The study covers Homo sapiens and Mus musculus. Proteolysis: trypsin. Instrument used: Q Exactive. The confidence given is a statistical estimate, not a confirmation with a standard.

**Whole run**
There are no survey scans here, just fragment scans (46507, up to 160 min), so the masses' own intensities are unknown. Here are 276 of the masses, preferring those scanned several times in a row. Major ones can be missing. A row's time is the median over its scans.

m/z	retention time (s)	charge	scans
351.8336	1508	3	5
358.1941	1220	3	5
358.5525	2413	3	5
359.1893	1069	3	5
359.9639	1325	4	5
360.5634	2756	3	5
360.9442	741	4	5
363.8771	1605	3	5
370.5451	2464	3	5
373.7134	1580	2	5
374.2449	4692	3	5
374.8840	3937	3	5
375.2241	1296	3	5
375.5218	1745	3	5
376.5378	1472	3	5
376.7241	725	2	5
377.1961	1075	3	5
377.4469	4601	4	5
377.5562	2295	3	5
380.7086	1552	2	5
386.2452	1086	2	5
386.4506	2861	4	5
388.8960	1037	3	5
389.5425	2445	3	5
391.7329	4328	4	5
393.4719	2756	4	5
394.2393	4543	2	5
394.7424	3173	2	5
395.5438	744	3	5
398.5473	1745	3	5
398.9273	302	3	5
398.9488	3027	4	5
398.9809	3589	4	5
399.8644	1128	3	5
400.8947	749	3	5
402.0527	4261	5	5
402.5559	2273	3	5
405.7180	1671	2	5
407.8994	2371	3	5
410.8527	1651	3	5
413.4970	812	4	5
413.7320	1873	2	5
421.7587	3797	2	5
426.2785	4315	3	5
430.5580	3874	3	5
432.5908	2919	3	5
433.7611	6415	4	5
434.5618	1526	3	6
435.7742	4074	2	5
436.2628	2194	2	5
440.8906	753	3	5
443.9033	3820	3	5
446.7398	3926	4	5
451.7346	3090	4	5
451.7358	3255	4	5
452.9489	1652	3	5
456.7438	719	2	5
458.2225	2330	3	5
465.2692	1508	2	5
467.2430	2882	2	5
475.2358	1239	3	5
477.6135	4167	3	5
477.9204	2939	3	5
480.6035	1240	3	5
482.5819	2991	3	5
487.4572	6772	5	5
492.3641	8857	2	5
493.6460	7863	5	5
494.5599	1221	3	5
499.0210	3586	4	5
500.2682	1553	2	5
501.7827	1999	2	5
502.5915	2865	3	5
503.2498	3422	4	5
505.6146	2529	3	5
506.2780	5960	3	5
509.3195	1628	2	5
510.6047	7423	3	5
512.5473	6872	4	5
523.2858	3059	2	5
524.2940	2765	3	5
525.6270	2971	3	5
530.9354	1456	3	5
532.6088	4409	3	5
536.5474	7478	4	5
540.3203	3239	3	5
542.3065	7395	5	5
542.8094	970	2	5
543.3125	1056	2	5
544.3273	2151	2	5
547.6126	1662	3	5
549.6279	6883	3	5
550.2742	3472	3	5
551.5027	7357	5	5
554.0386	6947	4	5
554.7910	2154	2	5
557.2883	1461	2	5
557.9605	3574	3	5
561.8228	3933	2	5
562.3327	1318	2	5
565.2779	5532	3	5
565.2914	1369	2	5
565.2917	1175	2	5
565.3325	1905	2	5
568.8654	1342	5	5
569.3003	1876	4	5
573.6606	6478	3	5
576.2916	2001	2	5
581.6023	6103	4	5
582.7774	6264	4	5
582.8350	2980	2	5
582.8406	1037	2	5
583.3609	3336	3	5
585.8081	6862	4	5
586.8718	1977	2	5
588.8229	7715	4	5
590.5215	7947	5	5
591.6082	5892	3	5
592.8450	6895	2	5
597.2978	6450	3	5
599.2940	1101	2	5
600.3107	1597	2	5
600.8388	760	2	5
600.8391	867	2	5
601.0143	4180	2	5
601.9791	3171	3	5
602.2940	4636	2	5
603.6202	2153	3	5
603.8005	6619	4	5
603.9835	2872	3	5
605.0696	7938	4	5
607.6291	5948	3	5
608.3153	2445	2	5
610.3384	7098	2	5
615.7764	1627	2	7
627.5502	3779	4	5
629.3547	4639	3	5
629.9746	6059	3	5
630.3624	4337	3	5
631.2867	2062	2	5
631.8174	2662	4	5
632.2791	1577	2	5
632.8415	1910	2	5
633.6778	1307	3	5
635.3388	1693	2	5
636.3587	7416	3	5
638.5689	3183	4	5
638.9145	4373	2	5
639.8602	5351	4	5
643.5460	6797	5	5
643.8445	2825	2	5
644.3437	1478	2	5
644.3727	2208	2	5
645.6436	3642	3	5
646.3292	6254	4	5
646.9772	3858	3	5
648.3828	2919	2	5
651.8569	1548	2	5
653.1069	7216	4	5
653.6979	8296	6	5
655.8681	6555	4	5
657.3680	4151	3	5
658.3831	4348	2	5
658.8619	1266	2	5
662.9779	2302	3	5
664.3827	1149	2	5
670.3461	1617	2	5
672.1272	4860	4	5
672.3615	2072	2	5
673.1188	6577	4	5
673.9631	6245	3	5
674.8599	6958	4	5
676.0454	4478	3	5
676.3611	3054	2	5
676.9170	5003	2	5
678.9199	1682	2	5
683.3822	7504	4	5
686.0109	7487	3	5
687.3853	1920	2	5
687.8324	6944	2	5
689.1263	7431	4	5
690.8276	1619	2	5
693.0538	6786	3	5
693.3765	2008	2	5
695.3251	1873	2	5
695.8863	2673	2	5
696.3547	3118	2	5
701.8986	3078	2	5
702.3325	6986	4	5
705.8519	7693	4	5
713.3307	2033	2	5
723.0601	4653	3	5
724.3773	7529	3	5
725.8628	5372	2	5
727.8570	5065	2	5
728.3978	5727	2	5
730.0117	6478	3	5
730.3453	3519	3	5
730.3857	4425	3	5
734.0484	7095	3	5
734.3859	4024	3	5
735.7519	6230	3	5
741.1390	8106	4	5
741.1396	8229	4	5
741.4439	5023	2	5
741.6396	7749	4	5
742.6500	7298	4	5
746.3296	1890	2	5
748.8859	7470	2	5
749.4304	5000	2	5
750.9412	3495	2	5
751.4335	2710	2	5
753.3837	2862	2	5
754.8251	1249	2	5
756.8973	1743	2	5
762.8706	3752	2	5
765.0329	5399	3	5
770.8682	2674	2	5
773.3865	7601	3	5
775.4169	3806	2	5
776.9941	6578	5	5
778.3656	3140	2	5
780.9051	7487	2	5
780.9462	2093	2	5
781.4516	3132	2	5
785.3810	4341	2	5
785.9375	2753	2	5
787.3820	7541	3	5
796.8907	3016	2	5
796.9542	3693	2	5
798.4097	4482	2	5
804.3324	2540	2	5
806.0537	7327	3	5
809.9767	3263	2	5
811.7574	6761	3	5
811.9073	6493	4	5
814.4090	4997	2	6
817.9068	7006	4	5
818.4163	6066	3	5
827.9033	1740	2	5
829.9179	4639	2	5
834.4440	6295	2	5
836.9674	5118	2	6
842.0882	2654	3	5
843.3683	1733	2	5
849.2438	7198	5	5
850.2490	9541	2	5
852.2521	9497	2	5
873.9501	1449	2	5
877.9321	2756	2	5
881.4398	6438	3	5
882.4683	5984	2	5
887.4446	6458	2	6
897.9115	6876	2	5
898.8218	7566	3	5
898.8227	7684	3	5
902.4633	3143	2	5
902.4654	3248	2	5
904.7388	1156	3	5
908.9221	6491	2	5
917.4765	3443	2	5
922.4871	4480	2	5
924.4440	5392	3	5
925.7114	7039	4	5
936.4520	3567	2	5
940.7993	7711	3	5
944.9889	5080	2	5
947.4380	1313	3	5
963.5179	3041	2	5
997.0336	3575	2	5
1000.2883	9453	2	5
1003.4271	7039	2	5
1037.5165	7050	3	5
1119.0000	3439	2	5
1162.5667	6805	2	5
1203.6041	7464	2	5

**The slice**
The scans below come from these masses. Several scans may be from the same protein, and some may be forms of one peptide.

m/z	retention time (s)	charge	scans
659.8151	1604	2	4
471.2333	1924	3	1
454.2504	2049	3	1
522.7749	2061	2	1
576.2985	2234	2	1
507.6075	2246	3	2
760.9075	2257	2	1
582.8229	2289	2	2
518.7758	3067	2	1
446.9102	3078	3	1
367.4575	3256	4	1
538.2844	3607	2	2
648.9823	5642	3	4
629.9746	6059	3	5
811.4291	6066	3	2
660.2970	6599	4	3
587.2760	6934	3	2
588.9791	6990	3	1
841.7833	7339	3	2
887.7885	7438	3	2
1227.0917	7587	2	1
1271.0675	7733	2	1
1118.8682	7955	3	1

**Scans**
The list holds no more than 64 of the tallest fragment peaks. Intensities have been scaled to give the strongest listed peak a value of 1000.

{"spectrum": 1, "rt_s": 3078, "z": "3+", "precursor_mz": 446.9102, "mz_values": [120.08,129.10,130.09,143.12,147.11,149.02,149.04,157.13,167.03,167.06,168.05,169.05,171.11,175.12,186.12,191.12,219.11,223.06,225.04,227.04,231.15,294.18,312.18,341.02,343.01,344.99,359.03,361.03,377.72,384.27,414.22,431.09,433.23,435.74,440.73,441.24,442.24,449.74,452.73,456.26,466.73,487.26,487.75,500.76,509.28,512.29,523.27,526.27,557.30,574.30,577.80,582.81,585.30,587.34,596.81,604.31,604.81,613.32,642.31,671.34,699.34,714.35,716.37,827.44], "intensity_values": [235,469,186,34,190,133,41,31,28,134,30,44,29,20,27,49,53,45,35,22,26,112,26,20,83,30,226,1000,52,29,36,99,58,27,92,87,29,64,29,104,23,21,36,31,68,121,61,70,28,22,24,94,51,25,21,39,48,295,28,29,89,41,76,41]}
Peptide call: IARDEGGKAFFK
Reliability: 0.99
Runners-up: none
Protein: ADP/ATP translocase 2 (SLC25A5, P05141)
Fragment ions:
mz,ion
120.08,immonium F
129.10,y1-H2O
130.09,y1-NH3
147.11,y1
157.13,a2
294.18,y2
312.18,y5-NH3++
377.72,y7++
414.22,b8++
433.23,y8-H2O++
440.73,b9-H2O++
442.24,y8++
449.74,b9++
456.26,b4
512.29,y4
523.27,b10++
557.30,a5
577.80,y10++
585.30,b5
596.81,b11++
604.31,y11-H2O++
604.81,y11-H2O++ iso1
613.32,y11++
642.31,b6
671.34,a7
699.34,b7
827.44,b8

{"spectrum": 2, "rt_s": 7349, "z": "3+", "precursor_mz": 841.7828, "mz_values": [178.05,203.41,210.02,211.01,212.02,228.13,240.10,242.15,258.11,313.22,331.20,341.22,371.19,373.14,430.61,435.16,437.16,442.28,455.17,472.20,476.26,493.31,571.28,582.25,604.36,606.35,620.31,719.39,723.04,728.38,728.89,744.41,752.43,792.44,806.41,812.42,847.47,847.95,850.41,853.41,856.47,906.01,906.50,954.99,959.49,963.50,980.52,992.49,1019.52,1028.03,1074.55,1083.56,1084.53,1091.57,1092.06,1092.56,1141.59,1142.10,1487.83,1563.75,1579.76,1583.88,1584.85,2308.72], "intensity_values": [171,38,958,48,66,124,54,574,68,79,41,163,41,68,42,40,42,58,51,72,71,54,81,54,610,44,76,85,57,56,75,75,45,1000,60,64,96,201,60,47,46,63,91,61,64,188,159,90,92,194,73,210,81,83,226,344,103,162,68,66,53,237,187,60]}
Peptide call: AGIVQEDVQPPGLKVWSDPFGRK
Reliability: 0.99
Runners-up: none
Protein: Small integral membrane protein 20 (SMIM20, Q8N5G0)
Fragment ions:
mz,ion
228.13,int(VQ)
240.10,int(QE-H2O)
242.15,b3
258.11,int(QE)
313.22,a4
341.22,b4
373.14,int(QED)
472.20,int(VQED)
493.31,int(PPGLK)
604.36,y5
719.39,y6
792.44,y14++
806.41,y7
812.42,b8
847.47,y15-H2O++
847.95,y15-NH3++
856.47,y15++
906.01,y16++
906.50,y16++ iso1
954.99,y17-NH3++
963.50,y17++
992.49,y8
1019.52,b10-H2O
1028.03,y18++
1074.55,y9-NH3
1083.56,y19-NH3++
1091.57,y9
1092.06,y19++
1092.56,y19++ iso1
1141.59,y20++
1142.10,y20++ iso1
1583.88,y14

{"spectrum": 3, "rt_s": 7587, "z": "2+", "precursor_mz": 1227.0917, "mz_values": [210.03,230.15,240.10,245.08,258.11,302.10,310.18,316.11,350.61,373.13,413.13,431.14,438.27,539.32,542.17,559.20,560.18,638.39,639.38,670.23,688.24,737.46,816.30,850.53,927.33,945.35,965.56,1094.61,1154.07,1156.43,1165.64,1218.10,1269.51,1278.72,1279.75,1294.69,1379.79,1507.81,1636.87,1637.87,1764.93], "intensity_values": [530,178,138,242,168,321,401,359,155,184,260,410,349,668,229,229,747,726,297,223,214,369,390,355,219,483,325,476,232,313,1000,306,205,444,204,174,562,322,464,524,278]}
Peptide call: none found

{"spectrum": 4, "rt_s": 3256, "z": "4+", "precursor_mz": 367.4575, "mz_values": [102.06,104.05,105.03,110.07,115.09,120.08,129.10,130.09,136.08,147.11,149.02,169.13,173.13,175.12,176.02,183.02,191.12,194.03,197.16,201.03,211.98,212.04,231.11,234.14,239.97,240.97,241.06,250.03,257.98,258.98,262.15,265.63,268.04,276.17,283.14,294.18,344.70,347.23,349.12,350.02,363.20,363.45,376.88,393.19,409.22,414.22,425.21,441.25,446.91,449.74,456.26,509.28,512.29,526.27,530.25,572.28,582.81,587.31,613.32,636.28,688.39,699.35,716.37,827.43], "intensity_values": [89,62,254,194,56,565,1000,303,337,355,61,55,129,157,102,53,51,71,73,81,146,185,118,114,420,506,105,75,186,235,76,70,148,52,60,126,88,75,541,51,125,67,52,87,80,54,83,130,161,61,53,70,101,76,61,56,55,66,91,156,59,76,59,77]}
Against scan 1, the neutral mass is about 128.09 Da heavier. Shared peaks include scan 1's y1, y2, y4 and y11++. Shifted by that mass: scan 1's b7 to 827.43 (b8 here).
Peptide call: KIARDEGGKAFFK
Reliability: 0.99
Runners-up: none
Protein: ADP/ATP translocase 2 (SLC25A5, P05141)
Fragment ions:
mz,ion
102.06,immonium E
120.08,immonium F
129.10,y1-H2O
130.09,y1-NH3
147.11,y1
276.17,y2-H2O
294.18,y2
363.20,parent-NH3++++
363.45,parent-NH3++++ iso1
409.22,y11+++
414.22,b8++
441.25,y3
446.91,y12+++
456.26,int(IARD)
512.29,y4
613.32,y11++
827.43,b8

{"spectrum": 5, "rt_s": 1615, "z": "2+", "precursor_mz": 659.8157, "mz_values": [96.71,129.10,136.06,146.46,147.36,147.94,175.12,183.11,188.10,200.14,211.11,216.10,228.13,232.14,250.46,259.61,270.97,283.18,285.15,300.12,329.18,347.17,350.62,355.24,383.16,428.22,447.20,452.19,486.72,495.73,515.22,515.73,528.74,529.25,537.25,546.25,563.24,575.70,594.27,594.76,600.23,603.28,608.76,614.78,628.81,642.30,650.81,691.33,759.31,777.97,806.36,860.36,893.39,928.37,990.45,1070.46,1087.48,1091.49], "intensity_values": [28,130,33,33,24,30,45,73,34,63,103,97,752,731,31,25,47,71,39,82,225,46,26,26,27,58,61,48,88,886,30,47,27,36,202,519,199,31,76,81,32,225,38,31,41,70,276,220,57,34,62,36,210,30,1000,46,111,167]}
Peptide call: LNTPSDKSEDGR
Reliability: 0.99
Runners-up: none
Protein: Transmembrane protein 70, mitochondrial (TMEM70, Q9BUB7)
Fragment ions:
mz,ion
175.12,y1
188.10,int(NT-CO)
200.14,a2
211.11,b2-NH3
216.10,int(NT)
228.13,b2
232.14,y2
300.12,int(PSD)
329.18,b3
347.17,y3
428.22,int(PSDK)
447.20,y8++
486.72,y9-H2O++
495.73,y9++
537.25,y10-H2O++
546.25,y10++
563.24,y5
594.27,y11-H2O++
594.76,y11-NH3++
603.28,y11++
650.81,parent-H2O++
691.33,y6
806.36,y7
893.39,y8
990.45,y9
1070.46,b10-NH3
1087.48,b10
1091.49,y10

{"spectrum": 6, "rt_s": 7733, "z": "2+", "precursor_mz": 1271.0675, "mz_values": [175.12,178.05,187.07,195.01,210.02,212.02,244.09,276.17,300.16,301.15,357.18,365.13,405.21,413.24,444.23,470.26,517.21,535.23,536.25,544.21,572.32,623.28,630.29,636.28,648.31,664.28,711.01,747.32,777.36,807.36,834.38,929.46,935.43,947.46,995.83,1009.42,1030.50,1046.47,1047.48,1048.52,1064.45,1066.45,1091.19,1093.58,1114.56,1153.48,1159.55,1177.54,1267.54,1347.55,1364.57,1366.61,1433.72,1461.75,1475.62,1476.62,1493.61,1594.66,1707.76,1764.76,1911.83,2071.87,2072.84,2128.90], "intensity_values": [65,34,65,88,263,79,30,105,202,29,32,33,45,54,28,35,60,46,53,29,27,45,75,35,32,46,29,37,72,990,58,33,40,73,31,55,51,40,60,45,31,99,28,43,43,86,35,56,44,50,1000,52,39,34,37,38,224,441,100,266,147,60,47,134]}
Peptide call: GELLGC(cam)FGLTEPNSGSDPSSMETR
Reliability: 0.99
Runners-up: none
Protein: Glutaryl-CoA dehydrogenase, mitochondrial (GCDH, Q92947)
Fragment ions:
mz,ion
175.12,y1
187.07,b2
276.17,y2
300.16,b3
365.13,int(GC(cam)F)
405.21,y3
413.24,b4
444.23,int(LLGC(cam))
470.26,b5
536.25,y4
623.28,y5
630.29,b6
747.32,y14++
777.36,b7
807.36,y7
834.38,b8
929.46,b9-H2O
947.46,b9
1009.42,y9
1030.50,b10-H2O
1048.52,b10
1066.45,y10
1153.48,y11
1159.55,b11-H2O
1177.54,b11
1267.54,y12
1347.55,y13-NH3
1364.57,y13
1475.62,y14-H2O
1476.62,y14-H2O iso1
1493.61,y14
1594.66,y15
1707.76,y16
1764.76,y17
1911.83,y18
2071.87,y19
2128.90,y20

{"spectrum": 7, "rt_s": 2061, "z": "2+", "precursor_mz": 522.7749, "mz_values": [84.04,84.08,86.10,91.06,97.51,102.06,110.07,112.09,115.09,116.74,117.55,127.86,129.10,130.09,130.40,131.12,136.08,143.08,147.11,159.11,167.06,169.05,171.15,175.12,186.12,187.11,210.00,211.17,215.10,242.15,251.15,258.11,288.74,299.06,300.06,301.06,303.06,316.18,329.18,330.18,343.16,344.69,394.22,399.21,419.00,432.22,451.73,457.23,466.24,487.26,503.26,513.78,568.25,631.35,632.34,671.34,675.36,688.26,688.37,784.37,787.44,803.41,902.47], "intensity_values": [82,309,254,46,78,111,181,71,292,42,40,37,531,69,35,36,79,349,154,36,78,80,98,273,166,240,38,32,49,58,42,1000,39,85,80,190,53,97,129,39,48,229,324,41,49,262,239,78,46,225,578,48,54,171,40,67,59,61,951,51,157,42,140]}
Peptide call: AADVGKAGAER
Reliability: 0.99
Runners-up: none
Protein: ADP/ATP translocase 2 (SLC25A5, P05141)
Fragment ions:
mz,ion
84.04,immonium E-H2O
84.08,immonium K-NH3
102.06,immonium E
112.09,immonium R-NH3
115.09,a2
143.08,b2
175.12,y1
186.12,int(GK)
187.11,int(DV-CO)
215.10,int(DV)
258.11,b3
316.18,y6++
343.16,int(ADVG)
344.69,y7++
394.22,y8++
432.22,y4
451.73,y9++
487.26,y10++
503.26,y5
631.35,y6
671.34,y7-NH3
688.37,y7
787.44,y8
902.47,y9

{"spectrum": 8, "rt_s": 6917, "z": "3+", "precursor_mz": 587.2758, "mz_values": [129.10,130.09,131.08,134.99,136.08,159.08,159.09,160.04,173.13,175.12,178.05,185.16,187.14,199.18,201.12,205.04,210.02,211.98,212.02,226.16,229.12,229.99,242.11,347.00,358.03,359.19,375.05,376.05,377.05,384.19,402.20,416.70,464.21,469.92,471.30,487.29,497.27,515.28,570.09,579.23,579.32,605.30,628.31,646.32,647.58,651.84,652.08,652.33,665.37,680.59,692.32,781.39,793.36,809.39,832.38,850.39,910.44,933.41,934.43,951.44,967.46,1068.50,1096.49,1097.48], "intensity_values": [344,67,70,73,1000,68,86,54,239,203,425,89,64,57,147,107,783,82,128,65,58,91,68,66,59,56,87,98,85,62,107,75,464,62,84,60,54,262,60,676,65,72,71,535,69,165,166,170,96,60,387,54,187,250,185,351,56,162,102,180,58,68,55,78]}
Peptide call: KGTDIMYTGTLDCWR
Reliability: 0.99
Runners-up: none
Protein: ADP/ATP translocase 2 (SLC25A5, P05141)
Fragment ions:
mz,ion
131.08,int(GT-CO)
136.08,immonium Y
159.08,int(GT)
159.09,immonium W
175.12,y1
201.12,int(DI-CO)
229.12,int(DI)
384.19,b4-H2O
402.20,b4
416.70,y7-H2O++
464.21,y3
487.29,a5
497.27,b5-H2O
515.28,b5
579.23,y4
628.31,b6-H2O
646.32,b6
692.32,y5
781.39,a7
793.36,y6
809.39,b7
832.38,y7-H2O
850.39,y7
910.44,b8
933.41,y8-H2O
951.44,y8
967.46,b9
1068.50,b10
1096.49,y9-H2O
1097.48,y9-NH3

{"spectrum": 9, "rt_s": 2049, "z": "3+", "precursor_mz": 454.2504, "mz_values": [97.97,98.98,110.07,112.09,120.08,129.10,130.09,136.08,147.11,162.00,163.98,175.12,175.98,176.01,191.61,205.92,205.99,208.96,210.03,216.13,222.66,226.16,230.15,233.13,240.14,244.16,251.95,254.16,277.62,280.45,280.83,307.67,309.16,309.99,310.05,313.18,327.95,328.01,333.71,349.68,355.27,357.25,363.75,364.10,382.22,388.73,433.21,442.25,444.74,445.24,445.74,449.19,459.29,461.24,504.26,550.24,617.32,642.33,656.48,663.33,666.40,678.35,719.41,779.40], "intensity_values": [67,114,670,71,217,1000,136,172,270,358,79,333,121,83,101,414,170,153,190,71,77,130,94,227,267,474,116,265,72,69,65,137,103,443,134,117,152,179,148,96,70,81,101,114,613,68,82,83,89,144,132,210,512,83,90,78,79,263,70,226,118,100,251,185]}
Peptide call: RPQPYPYPSKK
Reliability: 0.99
Runners-up: none
Protein: Thioredoxin-related transmembrane protein 1 (TMX1, Q9H3N1)
Fragment ions:
mz,ion
112.09,immonium R-NH3
129.10,y1-H2O
130.09,y1-NH3
136.08,immonium Y
147.11,y1
191.61,b3++
230.15,y4++
240.14,b4++
254.16,b2
313.18,int(PSK)
382.22,b3
459.29,y4
642.33,b5
719.41,y6

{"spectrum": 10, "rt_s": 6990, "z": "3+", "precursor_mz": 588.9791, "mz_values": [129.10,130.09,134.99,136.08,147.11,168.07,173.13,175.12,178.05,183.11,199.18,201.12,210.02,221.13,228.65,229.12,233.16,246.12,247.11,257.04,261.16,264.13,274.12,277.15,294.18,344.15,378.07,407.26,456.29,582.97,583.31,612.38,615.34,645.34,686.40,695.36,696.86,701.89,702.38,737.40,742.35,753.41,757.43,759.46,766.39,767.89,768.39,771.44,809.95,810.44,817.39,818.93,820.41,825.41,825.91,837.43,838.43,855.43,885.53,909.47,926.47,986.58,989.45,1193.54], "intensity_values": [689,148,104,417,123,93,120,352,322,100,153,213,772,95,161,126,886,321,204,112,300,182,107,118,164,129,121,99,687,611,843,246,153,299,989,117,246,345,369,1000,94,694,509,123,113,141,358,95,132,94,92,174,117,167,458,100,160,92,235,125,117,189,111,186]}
Peptide call: QYALDRMQFGVPLAR
Reliability: 0.99
Runners-up: none
Protein: Glutaryl-CoA dehydrogenase, mitochondrial (GCDH, Q92947)
Fragment ions:
mz,ion
136.08,immonium Y
175.12,y1
228.65,y4++
264.13,a2
274.12,b2-H2O
456.29,y4
582.97,parent-H2O+++
583.31,parent-NH3+++
612.38,y6
645.34,y11++
701.89,y12++
737.40,y13++
759.46,y7
818.93,y14++
989.45,b8-NH3
1193.54,b10-NH3
Probably mixed in: FLLYDQTKAPPFVAR, 3+, precursor 589.33. Ions: b2 261.16, y6 686.40, y7 757.43, y8 885.53, y9 986.58

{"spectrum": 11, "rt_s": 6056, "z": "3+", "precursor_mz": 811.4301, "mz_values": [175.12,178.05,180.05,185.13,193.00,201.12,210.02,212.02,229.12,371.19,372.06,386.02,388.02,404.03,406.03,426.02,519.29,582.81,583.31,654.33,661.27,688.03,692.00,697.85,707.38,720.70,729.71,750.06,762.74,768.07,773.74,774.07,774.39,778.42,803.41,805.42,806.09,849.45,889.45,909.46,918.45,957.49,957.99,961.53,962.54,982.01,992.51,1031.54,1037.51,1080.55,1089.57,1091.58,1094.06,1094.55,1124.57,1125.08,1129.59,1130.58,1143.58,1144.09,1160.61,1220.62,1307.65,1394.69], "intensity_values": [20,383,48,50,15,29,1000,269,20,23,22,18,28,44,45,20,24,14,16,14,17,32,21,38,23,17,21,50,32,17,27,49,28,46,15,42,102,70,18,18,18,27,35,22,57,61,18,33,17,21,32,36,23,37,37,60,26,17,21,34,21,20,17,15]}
Peptide call: LAADVGKAGAEREFRGLGDC(cam)LVK
Reliability: 0.90
Runners-up: none
Protein: ADP/ATP translocase 2 (SLC25A5, P05141)
Fragment ions:
mz,ion
185.13,b2
371.19,b4
519.29,y4
582.81,y10++
773.74,y22+++
774.07,y22+++ iso1
805.42,parent-H2O+++
889.45,y16++
957.49,b19++
957.99,b19++ iso1
982.01,y18++
1031.54,y19++
1037.51,b20++
1080.55,y20-NH3++
1094.06,b21++
1124.57,y21++
1125.08,y21++ iso1
1143.58,b22++
1144.09,b22++ iso1

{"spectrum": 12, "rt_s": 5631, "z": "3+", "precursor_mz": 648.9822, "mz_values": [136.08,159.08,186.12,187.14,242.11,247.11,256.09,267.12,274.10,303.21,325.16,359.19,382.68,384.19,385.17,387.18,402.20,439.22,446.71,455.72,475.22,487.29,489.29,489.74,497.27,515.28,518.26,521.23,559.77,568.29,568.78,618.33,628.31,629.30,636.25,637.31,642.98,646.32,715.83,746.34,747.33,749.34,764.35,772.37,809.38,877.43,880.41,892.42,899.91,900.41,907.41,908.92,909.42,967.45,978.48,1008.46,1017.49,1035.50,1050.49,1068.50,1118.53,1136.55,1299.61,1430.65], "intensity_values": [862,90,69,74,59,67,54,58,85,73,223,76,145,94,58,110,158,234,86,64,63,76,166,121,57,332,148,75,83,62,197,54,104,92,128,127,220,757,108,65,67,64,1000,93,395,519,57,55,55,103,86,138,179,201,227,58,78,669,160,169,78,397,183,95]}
Relative to scan 8, this peptide measures about 185.12 Da heavier. Shared peaks include scan 8's b4, b5, b6, b7, b9 and b10. Shifted by that mass: scan 8's y4 to 764.35 (y5 here), y5 to 877.43 (y6 here), y6 to 978.48 (y7 here), y7 to 1035.50 (y8 here), y8 to 1136.55 (y9 here).
Peptide call: KGTDIMYTGTLDC(cam)WRK
Reliability: 0.99
Runners-up: none
Protein: ADP/ATP translocase 2 (SLC25A5, P05141)
Fragment ions:
mz,ion
136.08,immonium Y
159.08,int(GT)
186.12,b2
256.09,int(GTD-H2O)
274.10,int(GTD)
303.21,y2
325.16,y4++
382.68,y5++
384.19,b4-H2O
385.17,b4-NH3
387.18,int(GTDI)
402.20,b4
439.22,y6++
446.71,b8-H2O++
455.72,b8++
475.22,b9-H2O++
487.29,a5
489.29,y3
489.74,y7++
497.27,b5-H2O
515.28,b5
518.26,y8++
559.77,y9-H2O++
568.78,y9++
618.33,a6
628.31,b6-H2O
629.30,b6-NH3
642.98,parent-H2O+++
646.32,b6
715.83,y11++
746.34,y5-H2O
764.35,y5
772.37,y12++
809.38,b7
877.43,y6
880.41,y14++
892.42,b8-H2O
899.91,b15++
900.41,y15-NH3++
908.92,y15++
909.42,y15++ iso1
967.45,b9
978.48,y7
1017.49,y8-H2O
1035.50,y8
1050.49,b10-H2O
1068.50,b10
1118.53,y9-H2O
1136.55,y9
1299.61,y10
1430.65,y11

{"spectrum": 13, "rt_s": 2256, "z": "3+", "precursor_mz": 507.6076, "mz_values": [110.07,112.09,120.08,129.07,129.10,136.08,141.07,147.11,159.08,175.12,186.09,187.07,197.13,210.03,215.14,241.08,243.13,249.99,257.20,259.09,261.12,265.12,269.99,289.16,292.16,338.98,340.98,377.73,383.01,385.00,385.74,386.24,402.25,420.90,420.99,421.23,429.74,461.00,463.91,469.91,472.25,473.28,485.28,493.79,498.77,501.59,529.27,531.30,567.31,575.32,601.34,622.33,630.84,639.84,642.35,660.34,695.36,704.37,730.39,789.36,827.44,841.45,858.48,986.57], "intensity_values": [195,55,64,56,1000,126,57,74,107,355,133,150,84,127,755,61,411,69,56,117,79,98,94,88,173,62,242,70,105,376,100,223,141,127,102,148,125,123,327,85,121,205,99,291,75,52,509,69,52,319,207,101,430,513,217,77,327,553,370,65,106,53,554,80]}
Peptide call: LEEYKKEQAINR
Reliability: 0.99
Runners-up: none
Protein: Small integral membrane protein 20 (SMIM20, Q8N5G0)
Fragment ions:
mz,ion
112.09,immonium R-NH3
136.08,immonium Y
175.12,y1
215.14,a2
241.08,int(EE-H2O)
243.13,b2
257.20,int(KK)
259.09,int(EE)
289.16,y2
292.16,int(YK)
386.24,int(KKE)
402.25,y3
421.23,y7-NH3++
429.74,y7++
469.91,y11+++
473.28,y4
485.28,y8-NH3++
493.79,y8++
575.32,y9++
601.34,y5
630.84,y10-H2O++
639.84,y10++
695.36,y11-H2O++
704.37,y11++
730.39,y6
841.45,y7-NH3
858.48,y7
986.57,y8

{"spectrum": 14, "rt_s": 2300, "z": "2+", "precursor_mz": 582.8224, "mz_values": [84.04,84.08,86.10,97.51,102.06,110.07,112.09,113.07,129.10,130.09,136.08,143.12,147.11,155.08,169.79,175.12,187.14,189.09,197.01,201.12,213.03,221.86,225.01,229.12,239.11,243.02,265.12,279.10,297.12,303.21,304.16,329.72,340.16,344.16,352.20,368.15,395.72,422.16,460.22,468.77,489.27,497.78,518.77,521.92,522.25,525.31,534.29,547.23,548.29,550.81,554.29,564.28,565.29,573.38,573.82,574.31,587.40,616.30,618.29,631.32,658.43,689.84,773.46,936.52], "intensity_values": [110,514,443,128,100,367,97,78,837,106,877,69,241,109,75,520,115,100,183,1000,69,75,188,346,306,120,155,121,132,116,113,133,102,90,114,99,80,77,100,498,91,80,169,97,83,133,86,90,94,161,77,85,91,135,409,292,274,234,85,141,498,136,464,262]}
Peptide call: DLYDAGVKRK
Reliability: 0.99
Runners-up: none
Protein: Annexin A2 (ANXA2, P07355) (or a close relative)
Fragment ions:
mz,ion
84.08,immonium K-NH3
86.10,immonium L/I
112.09,immonium R-NH3
129.10,y1-H2O
130.09,y1-NH3
136.08,immonium Y
147.11,y1
201.12,a2
229.12,b2
279.10,int(YD)
303.21,y2
329.72,y6++
468.77,y8++
525.31,y9++
573.82,parent-H2O++
574.31,parent-NH3++
587.40,y5
658.43,y6
773.46,y7
936.52,y8

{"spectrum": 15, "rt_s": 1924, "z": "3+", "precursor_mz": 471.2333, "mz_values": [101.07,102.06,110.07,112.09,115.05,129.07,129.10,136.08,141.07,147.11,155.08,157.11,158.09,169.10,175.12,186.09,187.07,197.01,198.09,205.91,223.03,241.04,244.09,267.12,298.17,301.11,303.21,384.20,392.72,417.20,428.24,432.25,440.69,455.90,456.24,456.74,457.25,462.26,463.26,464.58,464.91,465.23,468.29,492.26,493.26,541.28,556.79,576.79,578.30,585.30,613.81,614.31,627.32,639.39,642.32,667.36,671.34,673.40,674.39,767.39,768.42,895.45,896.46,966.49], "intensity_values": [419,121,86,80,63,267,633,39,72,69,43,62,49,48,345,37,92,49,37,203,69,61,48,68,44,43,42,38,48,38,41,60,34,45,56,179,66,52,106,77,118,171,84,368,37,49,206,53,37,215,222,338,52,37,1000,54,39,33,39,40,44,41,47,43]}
Peptide call: GAGGGEAGAC(cam)RPPVR
Reliability: 0.99
Runners-up: none
Protein: Mitoferrin-2 (SLC25A28, Q96A46)
Fragment ions:
mz,ion
101.07,a2
102.06,immonium E
112.09,immonium R-NH3
115.05,int(GG)
129.07,b2
157.11,y1-H2O
158.09,a3
175.12,y1
186.09,b3
187.07,int(GE)
244.09,int(GGE)
301.11,int(GGGE)
392.72,y6++
456.74,y8++
465.23,parent-H2O+++
468.29,y4
492.26,y9++
556.79,y10++
585.30,y11++
613.81,y12++
642.32,y13++
895.45,y8-NH3
896.46,y8-NH3 iso1
966.49,y9-NH3

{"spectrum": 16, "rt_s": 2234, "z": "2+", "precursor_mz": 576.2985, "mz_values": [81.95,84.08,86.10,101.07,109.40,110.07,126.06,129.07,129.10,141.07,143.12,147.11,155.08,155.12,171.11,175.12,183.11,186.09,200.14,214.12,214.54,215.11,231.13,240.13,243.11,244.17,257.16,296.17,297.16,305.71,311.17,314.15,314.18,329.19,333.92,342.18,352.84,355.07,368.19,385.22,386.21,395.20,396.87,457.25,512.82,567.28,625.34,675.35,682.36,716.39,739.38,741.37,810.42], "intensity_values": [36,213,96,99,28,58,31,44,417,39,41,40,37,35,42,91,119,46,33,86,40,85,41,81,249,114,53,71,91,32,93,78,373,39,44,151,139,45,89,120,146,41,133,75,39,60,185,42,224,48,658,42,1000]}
Peptide call: GAGGVAGGPAAGPGR
Reliability: 0.99
Runners-up: none
Protein: Mitoferrin-2 (SLC25A28, Q96A46)
Fragment ions:
mz,ion
101.07,a2
129.07,b2
143.12,int(VA-CO)
155.08,int(GP)
171.11,int(VA)
175.12,y1
186.09,b3
214.12,int(GGV)
215.11,y2-NH3
240.13,int(PAA)
243.11,b4
297.16,int(GPAA)
314.18,a5
329.19,y3
342.18,b5
386.21,y4
395.20,b6-H2O
457.25,y5
625.34,y7
682.36,y8
739.38,y9
810.42,y10

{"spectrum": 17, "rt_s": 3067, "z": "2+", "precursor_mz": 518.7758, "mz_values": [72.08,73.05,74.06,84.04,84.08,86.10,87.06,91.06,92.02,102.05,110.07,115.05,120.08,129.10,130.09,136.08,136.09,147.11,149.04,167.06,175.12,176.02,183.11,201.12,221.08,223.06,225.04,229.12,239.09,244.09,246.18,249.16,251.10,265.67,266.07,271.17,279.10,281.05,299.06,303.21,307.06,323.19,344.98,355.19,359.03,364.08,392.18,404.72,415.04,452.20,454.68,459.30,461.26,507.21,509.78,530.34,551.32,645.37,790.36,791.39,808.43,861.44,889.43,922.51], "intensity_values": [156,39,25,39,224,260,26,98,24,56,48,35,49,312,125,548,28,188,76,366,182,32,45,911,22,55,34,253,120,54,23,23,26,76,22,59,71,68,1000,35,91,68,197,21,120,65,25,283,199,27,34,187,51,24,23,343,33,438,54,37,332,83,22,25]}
Against scan 14, this peptide measures about 128.09 Da lighter. The peaks in common include that scan's b2. Shifted by that mass, divided by the ion's charge: that scan's y2 to 175.12 (y1 here), y5 to 459.30 (y4 here), y6 to 530.34 (y5 here), y6++ to 265.67 (y5++ here), y7 to 645.37 (y6 here).
Peptide call: DLYDAGVKR
Reliability: 0.99
Runners-up: none
Protein: Annexin A2 (ANXA2, P07355) (or a close relative)
Fragment ions:
mz,ion
72.08,immonium V
84.08,immonium K-NH3
86.10,immonium L/I
136.08,immonium Y
175.12,y1
201.12,a2
229.12,b2
244.09,int(DAG)
251.10,int(YD-CO)
265.67,y5++
279.10,int(YD)
303.21,y2
323.19,y6++
392.18,b3
404.72,y7++
459.30,y4
461.26,y8++
530.34,y5
645.37,y6
808.43,y7

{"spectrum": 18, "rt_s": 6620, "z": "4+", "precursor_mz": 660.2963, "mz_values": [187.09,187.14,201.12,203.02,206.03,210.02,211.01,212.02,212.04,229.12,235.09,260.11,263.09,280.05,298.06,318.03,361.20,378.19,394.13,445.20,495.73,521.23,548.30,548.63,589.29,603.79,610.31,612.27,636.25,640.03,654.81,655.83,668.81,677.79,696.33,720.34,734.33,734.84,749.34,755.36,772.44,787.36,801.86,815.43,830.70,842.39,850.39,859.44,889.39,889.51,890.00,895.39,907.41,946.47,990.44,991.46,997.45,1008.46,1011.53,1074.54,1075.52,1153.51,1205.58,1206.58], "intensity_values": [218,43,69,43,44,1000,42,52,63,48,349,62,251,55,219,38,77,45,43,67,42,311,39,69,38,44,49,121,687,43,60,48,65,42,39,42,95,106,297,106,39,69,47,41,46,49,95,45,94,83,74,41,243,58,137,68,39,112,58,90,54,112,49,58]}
Peptide call: MMMQSGRKGTDIMYTGTLDC(cam)WR
Reliability: 0.99
Runners-up: none
Protein: ADP/ATP translocase 2 (SLC25A5, P05141)
Fragment ions:
mz,ion
201.12,int(DI-CO)
229.12,int(DI)
235.09,a2
260.11,int(MQ)
263.09,b2
361.20,y2
394.13,b3
445.20,y7-H2O++
521.23,y3
612.27,b11++
636.25,y4
668.81,b12++
734.33,b13++
734.84,b13++ iso1
749.34,y5
850.39,y6
889.39,y7-H2O
907.41,y7
990.44,b9-NH3
1008.46,y8
1153.51,y9-H2O

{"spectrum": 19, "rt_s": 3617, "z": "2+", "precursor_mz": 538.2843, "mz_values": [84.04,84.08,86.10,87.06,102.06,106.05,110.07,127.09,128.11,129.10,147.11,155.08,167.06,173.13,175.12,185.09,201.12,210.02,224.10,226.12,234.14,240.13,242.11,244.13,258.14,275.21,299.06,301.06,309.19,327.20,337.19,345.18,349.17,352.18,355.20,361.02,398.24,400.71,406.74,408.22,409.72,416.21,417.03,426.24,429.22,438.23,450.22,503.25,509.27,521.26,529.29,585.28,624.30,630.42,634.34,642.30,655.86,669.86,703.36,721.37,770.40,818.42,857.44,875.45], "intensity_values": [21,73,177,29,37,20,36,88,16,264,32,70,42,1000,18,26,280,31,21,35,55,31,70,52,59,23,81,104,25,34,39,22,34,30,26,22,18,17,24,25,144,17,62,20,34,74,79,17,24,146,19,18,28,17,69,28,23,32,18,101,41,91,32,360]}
Peptide call: SLGPSLATDKS
Reliability: 0.99
Runners-up: none
Protein: Thioredoxin-related transmembrane protein 1 (TMX1, Q9H3N1)
Fragment ions:
mz,ion
84.08,immonium K-NH3
86.10,immonium L/I
106.05,y1
127.09,int(GP-CO)
155.08,int(GP)
173.13,a2
185.09,int(PS)
201.12,b2
224.10,int(GPS-H2O)
234.14,y2
240.13,b3-H2O
242.11,int(GPS)
244.13,int(DK)
258.14,b3
327.20,a4
337.19,b4-H2O
345.18,int(TDK)
349.17,y3
352.18,y7-H2O++
355.20,b4
400.71,y8-H2O++
409.72,y8++
416.21,int(ATDK)
429.22,y9-H2O++
438.23,y9++
450.22,y4
503.25,y5-H2O
521.26,y5
585.28,int(PSLATD)
634.34,y6
703.36,y7-H2O
721.37,y7
818.42,y8
857.44,y9-H2O
875.45,y9

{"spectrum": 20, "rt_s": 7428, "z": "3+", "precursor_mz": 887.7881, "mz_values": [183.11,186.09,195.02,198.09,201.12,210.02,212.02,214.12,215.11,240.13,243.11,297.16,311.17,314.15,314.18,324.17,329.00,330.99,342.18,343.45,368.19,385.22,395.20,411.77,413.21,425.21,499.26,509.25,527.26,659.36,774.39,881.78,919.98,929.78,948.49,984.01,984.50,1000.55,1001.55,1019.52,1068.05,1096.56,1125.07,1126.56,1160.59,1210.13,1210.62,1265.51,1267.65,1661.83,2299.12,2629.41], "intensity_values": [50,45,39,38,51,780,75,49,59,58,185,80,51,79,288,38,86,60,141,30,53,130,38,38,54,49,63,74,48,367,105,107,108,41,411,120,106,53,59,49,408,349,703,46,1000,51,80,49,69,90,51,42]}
Relative to scan 16, this peptide measures about 1509.76 Da heavier. Recurring here: scan 16's b3, b4 and b5.
Peptide call: GAGGVAGGPAAGPGRSPGESALLDGWLQR
Reliability: 0.90
Runners-up: none
Protein: Mitoferrin-2 (SLC25A28, Q96A46)
Fragment ions:
mz,ion
186.09,b3
214.12,int(GGV)
215.11,a4
240.13,int(PAA)
243.11,b4
297.16,int(GPAA)
314.18,a5
324.17,b5-H2O
342.18,b5
385.22,a6
395.20,b6-H2O
413.21,b6
499.26,a8
509.25,b8-H2O
527.26,b8
659.36,y5
774.39,y6
881.78,parent-H2O+++
919.98,y17++
948.49,y18++
984.01,y19++
1000.55,y8
1001.55,y8 iso1
1019.52,y20++
1068.05,y21++
1096.56,y22++
1125.07,y23++
1160.59,y24++
1210.13,y25++

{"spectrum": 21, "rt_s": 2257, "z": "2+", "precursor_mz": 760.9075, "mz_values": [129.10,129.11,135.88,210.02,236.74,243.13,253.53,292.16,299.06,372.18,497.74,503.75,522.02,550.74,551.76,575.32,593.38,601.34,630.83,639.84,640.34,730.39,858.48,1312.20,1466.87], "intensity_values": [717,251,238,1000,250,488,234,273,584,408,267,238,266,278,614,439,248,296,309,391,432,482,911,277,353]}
The same neutral mass as scan 13, in a different charge state and at about the same time. Shared peaks include scan 13's b2, y5, y6, y7, y9++ and y10++.
Peptide call: LEEYKKEQAINR
Reliability: 0.90
Runners-up: none
Protein: Small integral membrane protein 20 (SMIM20, Q8N5G0)
Fragment ions:
mz,ion
243.13,b2
372.18,b3
575.32,y9++
601.34,y5
639.84,y10++
640.34,y10++ iso1
730.39,y6
858.48,y7

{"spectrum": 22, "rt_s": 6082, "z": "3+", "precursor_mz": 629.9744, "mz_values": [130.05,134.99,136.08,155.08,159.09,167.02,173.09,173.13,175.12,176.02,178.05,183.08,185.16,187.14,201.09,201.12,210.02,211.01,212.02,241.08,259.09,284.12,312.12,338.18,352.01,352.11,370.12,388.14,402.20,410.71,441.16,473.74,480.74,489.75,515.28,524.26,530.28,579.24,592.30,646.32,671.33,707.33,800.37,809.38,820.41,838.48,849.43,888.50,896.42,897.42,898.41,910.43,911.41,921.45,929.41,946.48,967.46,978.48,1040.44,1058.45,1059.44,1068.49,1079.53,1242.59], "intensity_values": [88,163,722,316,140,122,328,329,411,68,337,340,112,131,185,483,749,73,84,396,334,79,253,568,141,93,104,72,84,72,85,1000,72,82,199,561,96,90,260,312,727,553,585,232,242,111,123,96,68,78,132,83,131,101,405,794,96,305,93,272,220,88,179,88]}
Compared with scan 12, this peptide measures about 57.02 Da lighter. Recurring here: that scan's b4, b5, b6, b7, b9 and b10. Moved by the same mass, divided by the ion's charge: scan 12's y5 to 707.33, y6 to 820.41, y6++ to 410.71, y7 to 921.45, y8 to 978.48.
Peptide call: KGTDIMYTGTLDCWRK
Reliability: 0.99
Runners-up: none
Protein: ADP/ATP translocase 2 (SLC25A5, P05141)
Fragment ions:
mz,ion
136.08,immonium Y
159.09,immonium W
402.20,b4
410.71,y6++
480.74,y8-H2O++
489.75,y8++
515.28,b5
592.30,y4
646.32,b6
707.33,y5
809.38,b7
820.41,y6
910.43,b8
921.45,y7
967.46,b9
978.48,y8
1068.49,b10
1079.53,y9
1242.59,y10

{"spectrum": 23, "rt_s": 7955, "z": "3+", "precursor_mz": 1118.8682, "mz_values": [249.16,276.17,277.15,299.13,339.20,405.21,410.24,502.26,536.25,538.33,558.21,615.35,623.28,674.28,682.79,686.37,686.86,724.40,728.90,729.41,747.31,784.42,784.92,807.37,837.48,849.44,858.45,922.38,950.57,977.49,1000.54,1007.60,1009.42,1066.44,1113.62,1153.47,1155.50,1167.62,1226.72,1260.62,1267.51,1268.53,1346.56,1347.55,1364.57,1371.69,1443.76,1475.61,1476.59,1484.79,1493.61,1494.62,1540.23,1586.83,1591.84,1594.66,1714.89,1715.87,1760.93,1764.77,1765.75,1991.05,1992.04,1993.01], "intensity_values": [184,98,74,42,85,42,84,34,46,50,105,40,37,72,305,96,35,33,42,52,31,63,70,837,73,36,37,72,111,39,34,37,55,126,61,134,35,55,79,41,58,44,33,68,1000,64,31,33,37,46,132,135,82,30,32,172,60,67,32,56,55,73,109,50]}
Relative to scan 6, the neutral mass is about 813.46 Da heavier. Recurring here: that scan's y9, y10, y11, y13, y14, y14++, y15 and y17. Shifted by that mass: that scan's b2 to 1000.54 (b9 here), b3 to 1113.62 (b10 here), b4 to 1226.72 (b11 here), b6 to 1443.76 (b13 here), b9 to 1760.93 (b16 here).
Peptide call: YLPQLAKGELLGC(cam)FGLTEPNSGSDPSSMETR
Reliability: 0.99
Runners-up: none
Protein: Glutaryl-CoA dehydrogenase, mitochondrial (GCDH, Q92947)
Fragment ions:
mz,ion
249.16,a2
276.17,y2
277.15,b2
299.13,int(PNS)
339.20,int(LPQ)
405.21,y3
410.24,int(PQLA)
502.26,b4
536.25,y4
538.33,int(PQLAK)
558.21,int(PNSGSD)
615.35,b5
623.28,y5
674.28,y13-NH3++
682.79,y13++
747.31,y14++
807.37,y7
922.38,y8
1000.54,b9
1009.42,y9
1066.44,y10
1113.62,b10
1153.47,y11
1226.72,b11
1267.51,y12
1346.56,y13-H2O
1347.55,y13-NH3
1364.57,y13
1443.76,b13
1475.61,y14-H2O
1476.59,y14-NH3
1493.61,y14
1494.62,y14 iso1
1540.23,b29++
1594.66,y15
1760.93,b16
1764.77,y17
1991.05,b18
1992.04,b18 iso1

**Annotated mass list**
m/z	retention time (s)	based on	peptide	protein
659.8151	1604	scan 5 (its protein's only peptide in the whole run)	LNTPSDKSEDGR	TMEM70 (rests on one peptide)
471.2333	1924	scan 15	GAGGGEAGAC(cam)RPPVR	SLC25A28
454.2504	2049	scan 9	RPQPYPYPSKK	TMX1
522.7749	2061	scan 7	AADVGKAGAER	SLC25A5
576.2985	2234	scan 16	GAGGVAGGPAAGPGR	SLC25A28
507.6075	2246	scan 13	LEEYKKEQAINR	SMIM20
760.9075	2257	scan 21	LEEYKKEQAINR	SMIM20
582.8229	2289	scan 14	DLYDAGVKRK	ANXA2 (or a close relative)
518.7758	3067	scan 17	DLYDAGVKR	ANXA2 (or a close relative)
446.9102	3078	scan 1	IARDEGGKAFFK	SLC25A5
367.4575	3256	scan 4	KIARDEGGKAFFK	SLC25A5
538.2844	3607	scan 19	SLGPSLATDKS	TMX1
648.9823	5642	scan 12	KGTDIMYTGTLDC(cam)WRK	SLC25A5
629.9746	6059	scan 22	KGTDIMYTGTLDCWRK	SLC25A5
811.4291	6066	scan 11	LAADVGKAGAEREFRGLGDC(cam)LVK	SLC25A5
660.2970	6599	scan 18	MMMQSGRKGTDIMYTGTLDC(cam)WR	SLC25A5
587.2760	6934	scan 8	KGTDIMYTGTLDCWR	SLC25A5
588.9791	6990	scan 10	QYALDRMQFGVPLAR	GCDH
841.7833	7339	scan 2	AGIVQEDVQPPGLKVWSDPFGRK	SMIM20
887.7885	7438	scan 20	GAGGVAGGPAAGPGRSPGESALLDGWLQR	SLC25A28
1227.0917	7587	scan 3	no label	-
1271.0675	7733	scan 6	GELLGC(cam)FGLTEPNSGSDPSSMETR	GCDH
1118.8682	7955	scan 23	YLPQLAKGELLGC(cam)FGLTEPNSGSDPSSMETR	GCDH

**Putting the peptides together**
- Scans 1, 4, 7, 8, 11, 12, 18 and 22: 7 peptides of ADP/ATP translocase 2 (SLC25A5, P05141). These scans cover residues 141-163 and 238-272 of its 298 residues.
- Scans 2, 13 and 21: 2 peptides of Small integral membrane protein 20 (SMIM20, Q8N5G0). These scans cover residues 33-67 of its 67 residues.
- Scans 6, 10 and 23: 3 peptides of Glutaryl-CoA dehydrogenase, mitochondrial (GCDH, Q92947). These scans cover residues 164-194 and 314-328 of its 438 residues.
- Scans 9 and 19: 2 peptides of Thioredoxin-related transmembrane protein 1 (TMX1, Q9H3N1). These scans cover residues 213-223 and 270-280 of its 280 residues.
- Scans 14 and 17: 2 peptides of Annexin A2 (ANXA2, P07355). These scans cover residues 197-206 of its 339 residues. Each could also come from a close relative.
- Scans 15, 16 and 20: 3 peptides of Mitoferrin-2 (SLC25A28, Q96A46). These scans cover residues 7-35 and 40-54 of its 364 residues.